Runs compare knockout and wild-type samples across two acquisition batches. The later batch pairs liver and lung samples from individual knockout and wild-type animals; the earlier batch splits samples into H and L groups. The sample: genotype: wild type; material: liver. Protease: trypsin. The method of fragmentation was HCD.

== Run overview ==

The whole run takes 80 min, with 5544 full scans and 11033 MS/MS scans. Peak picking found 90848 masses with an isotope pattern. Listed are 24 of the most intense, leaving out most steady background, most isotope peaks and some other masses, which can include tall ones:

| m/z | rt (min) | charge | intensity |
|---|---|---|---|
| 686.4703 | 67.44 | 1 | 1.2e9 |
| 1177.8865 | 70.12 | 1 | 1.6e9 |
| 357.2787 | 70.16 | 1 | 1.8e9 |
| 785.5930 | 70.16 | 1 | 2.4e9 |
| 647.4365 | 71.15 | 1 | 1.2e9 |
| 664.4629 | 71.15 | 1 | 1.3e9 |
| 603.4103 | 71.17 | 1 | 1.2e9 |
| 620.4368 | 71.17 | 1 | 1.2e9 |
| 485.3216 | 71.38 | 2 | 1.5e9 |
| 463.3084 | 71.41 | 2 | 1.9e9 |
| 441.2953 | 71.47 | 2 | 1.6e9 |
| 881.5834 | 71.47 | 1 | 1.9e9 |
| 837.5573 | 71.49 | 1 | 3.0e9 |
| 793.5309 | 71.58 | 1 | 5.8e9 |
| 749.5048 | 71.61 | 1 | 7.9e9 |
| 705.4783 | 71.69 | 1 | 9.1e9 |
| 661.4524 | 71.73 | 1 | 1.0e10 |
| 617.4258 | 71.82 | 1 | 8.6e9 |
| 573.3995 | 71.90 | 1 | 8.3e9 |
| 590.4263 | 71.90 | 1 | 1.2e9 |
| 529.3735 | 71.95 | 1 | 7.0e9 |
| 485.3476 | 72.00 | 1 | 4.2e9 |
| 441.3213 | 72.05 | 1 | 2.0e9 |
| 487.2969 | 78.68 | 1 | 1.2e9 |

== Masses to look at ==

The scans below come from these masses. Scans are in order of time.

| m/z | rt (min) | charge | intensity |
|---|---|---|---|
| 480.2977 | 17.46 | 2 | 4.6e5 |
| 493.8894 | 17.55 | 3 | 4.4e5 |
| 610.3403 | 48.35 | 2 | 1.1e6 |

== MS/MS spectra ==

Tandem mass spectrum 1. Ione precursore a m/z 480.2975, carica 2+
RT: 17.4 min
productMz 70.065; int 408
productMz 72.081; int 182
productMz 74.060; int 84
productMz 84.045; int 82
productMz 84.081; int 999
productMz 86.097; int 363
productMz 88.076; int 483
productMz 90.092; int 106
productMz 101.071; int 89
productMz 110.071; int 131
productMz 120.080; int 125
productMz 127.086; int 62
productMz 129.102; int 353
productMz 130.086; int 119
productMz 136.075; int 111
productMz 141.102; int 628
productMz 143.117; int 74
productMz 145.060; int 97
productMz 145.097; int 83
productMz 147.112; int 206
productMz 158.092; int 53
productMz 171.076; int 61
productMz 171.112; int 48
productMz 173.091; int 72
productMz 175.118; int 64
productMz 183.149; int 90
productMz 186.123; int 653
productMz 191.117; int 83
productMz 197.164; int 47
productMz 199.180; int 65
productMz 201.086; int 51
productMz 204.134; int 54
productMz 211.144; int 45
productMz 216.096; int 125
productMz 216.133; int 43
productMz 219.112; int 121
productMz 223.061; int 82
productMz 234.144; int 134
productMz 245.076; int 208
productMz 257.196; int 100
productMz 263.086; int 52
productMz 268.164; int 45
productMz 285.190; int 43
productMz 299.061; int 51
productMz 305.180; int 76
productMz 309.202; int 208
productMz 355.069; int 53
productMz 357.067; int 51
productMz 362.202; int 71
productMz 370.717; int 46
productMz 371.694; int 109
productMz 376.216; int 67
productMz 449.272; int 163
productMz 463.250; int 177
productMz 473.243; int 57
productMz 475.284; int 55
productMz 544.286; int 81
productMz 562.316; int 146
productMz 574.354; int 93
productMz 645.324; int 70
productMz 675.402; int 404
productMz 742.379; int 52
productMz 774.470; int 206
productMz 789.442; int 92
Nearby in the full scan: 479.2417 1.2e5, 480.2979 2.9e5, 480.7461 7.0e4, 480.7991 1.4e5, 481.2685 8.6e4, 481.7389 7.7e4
Putative IDs:
  [+57.0215]-KVIVTGASK 85%
Peak identities:
- 84.08: K-17 immonium
- 186.12: b1
- 675.40: y7
- 86.10: L/I immonium
- 129.10: y1-18
- 774.47: y8
- 147.11: y1
- 72.08: V immonium
- 463.25: y5
- 562.32: y6
- 234.14: y2
- 216.10: internal-GAS
- 130.09: y1-17
- 257.20: a2
- 74.06: T immonium
- 305.18: y3
- 173.09: y4-17(2+)
- 362.20: y4
- 268.16: b2-17
- 216.13: y2-18
- 285.19: b2

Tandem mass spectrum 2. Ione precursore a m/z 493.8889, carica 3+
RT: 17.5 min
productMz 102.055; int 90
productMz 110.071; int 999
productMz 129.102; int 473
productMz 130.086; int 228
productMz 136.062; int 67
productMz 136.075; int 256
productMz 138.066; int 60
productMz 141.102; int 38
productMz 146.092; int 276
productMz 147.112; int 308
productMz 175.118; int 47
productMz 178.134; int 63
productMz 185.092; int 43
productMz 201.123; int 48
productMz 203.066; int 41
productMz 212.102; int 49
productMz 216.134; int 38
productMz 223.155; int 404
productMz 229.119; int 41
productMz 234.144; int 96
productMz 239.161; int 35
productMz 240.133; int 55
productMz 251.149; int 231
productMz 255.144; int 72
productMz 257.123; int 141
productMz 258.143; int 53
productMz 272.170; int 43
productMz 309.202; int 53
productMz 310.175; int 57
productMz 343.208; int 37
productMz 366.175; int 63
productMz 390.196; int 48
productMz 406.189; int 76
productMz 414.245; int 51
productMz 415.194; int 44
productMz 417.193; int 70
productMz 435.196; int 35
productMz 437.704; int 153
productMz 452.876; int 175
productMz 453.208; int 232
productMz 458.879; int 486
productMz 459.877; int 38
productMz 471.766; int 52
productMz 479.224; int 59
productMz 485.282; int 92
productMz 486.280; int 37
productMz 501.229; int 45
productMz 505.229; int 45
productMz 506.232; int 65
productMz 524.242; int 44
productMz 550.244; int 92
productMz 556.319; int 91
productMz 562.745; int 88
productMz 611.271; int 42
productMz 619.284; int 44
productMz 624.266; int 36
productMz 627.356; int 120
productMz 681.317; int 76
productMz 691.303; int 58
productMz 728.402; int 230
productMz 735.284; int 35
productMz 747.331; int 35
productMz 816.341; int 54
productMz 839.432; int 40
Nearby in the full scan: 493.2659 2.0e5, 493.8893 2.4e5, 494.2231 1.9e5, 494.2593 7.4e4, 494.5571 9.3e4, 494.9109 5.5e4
Putative IDs:
  HIDSASM[+57.0215]YQNEK 90%
Peak identities:
- 110.07: H immonium
- 129.10: y1-18
- 223.16: a2
- 147.11: y1
- 136.08: Y immonium
- 453.21: b4
- 251.15: b2
- 130.09: y1-17
- 102.06: E immonium
- 681.32: y5
- 506.23: b5-18
- 366.18: b3
- 258.14: y2-18
- 201.12: internal-ID-28
- 390.20: y3
- 505.23: y8-18(2+)
- 501.23: y4-17
- 524.24: b5
- 611.27: b6
- 203.07: internal-DS
- 229.12: internal-ID
- 435.20: y6(2+)

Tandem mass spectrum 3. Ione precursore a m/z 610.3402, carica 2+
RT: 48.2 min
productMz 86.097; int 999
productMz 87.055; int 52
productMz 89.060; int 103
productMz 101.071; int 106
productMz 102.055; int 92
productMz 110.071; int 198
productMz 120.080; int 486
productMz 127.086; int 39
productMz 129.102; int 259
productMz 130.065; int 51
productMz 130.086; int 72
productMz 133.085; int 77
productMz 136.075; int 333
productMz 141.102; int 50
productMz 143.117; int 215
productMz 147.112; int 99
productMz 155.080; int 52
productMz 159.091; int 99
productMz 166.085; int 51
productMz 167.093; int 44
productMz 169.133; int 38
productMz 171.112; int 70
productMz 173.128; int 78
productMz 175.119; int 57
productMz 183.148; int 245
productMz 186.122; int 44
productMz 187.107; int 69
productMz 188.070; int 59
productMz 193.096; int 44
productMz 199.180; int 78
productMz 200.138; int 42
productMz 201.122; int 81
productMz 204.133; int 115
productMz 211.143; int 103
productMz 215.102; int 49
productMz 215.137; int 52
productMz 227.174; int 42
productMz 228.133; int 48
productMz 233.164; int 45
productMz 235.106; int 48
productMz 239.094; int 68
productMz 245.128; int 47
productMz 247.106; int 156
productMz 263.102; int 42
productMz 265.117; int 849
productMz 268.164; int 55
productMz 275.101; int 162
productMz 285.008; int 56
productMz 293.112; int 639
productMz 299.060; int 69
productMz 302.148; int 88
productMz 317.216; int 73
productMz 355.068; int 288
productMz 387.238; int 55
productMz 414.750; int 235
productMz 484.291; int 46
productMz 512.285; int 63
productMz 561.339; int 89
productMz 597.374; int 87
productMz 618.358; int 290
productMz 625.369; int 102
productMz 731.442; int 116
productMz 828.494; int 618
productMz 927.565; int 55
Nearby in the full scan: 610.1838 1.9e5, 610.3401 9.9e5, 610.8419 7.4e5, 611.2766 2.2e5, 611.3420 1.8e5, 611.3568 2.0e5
Putative IDs:
  EYVPLGPFLGK 99%
Peak identities:
- 86.10: L/I immonium
- 265.12: a2
- 293.11: b2
- 828.49: y8
- 120.08: F immonium
- 136.08: Y immonium
- 618.36: y6
- 129.10: y1-18
- 183.15: internal-PL-28
- 414.75: y8(2+)
- 143.12: internal-LG-28
- 275.10: b2-18
- 731.44: y7
- 204.13: y2
- 211.14: internal-PL
- 625.37: internal-PLGPFL
- 147.11: y1
- 102.06: a1
- 561.34: y5
- 302.15: internal-GPF
- 317.22: y3
- 130.09: y1-17
- 171.11: internal-LG
- 187.11: y2-17
- 512.29: internal-PLGPF
- 268.16: internal-PLG
- 927.57: y9
- 155.08: internal-GP
- 245.13: internal-PF
- 186.12: y2-18
- 127.09: internal-GP-28

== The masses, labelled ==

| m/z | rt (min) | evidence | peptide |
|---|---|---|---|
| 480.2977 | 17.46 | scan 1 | [+57.0215]-KVIVTGASK |
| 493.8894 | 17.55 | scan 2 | HIDSASM[+57.0215]YQNEK |
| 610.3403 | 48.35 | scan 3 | EYVPLGPFLGK |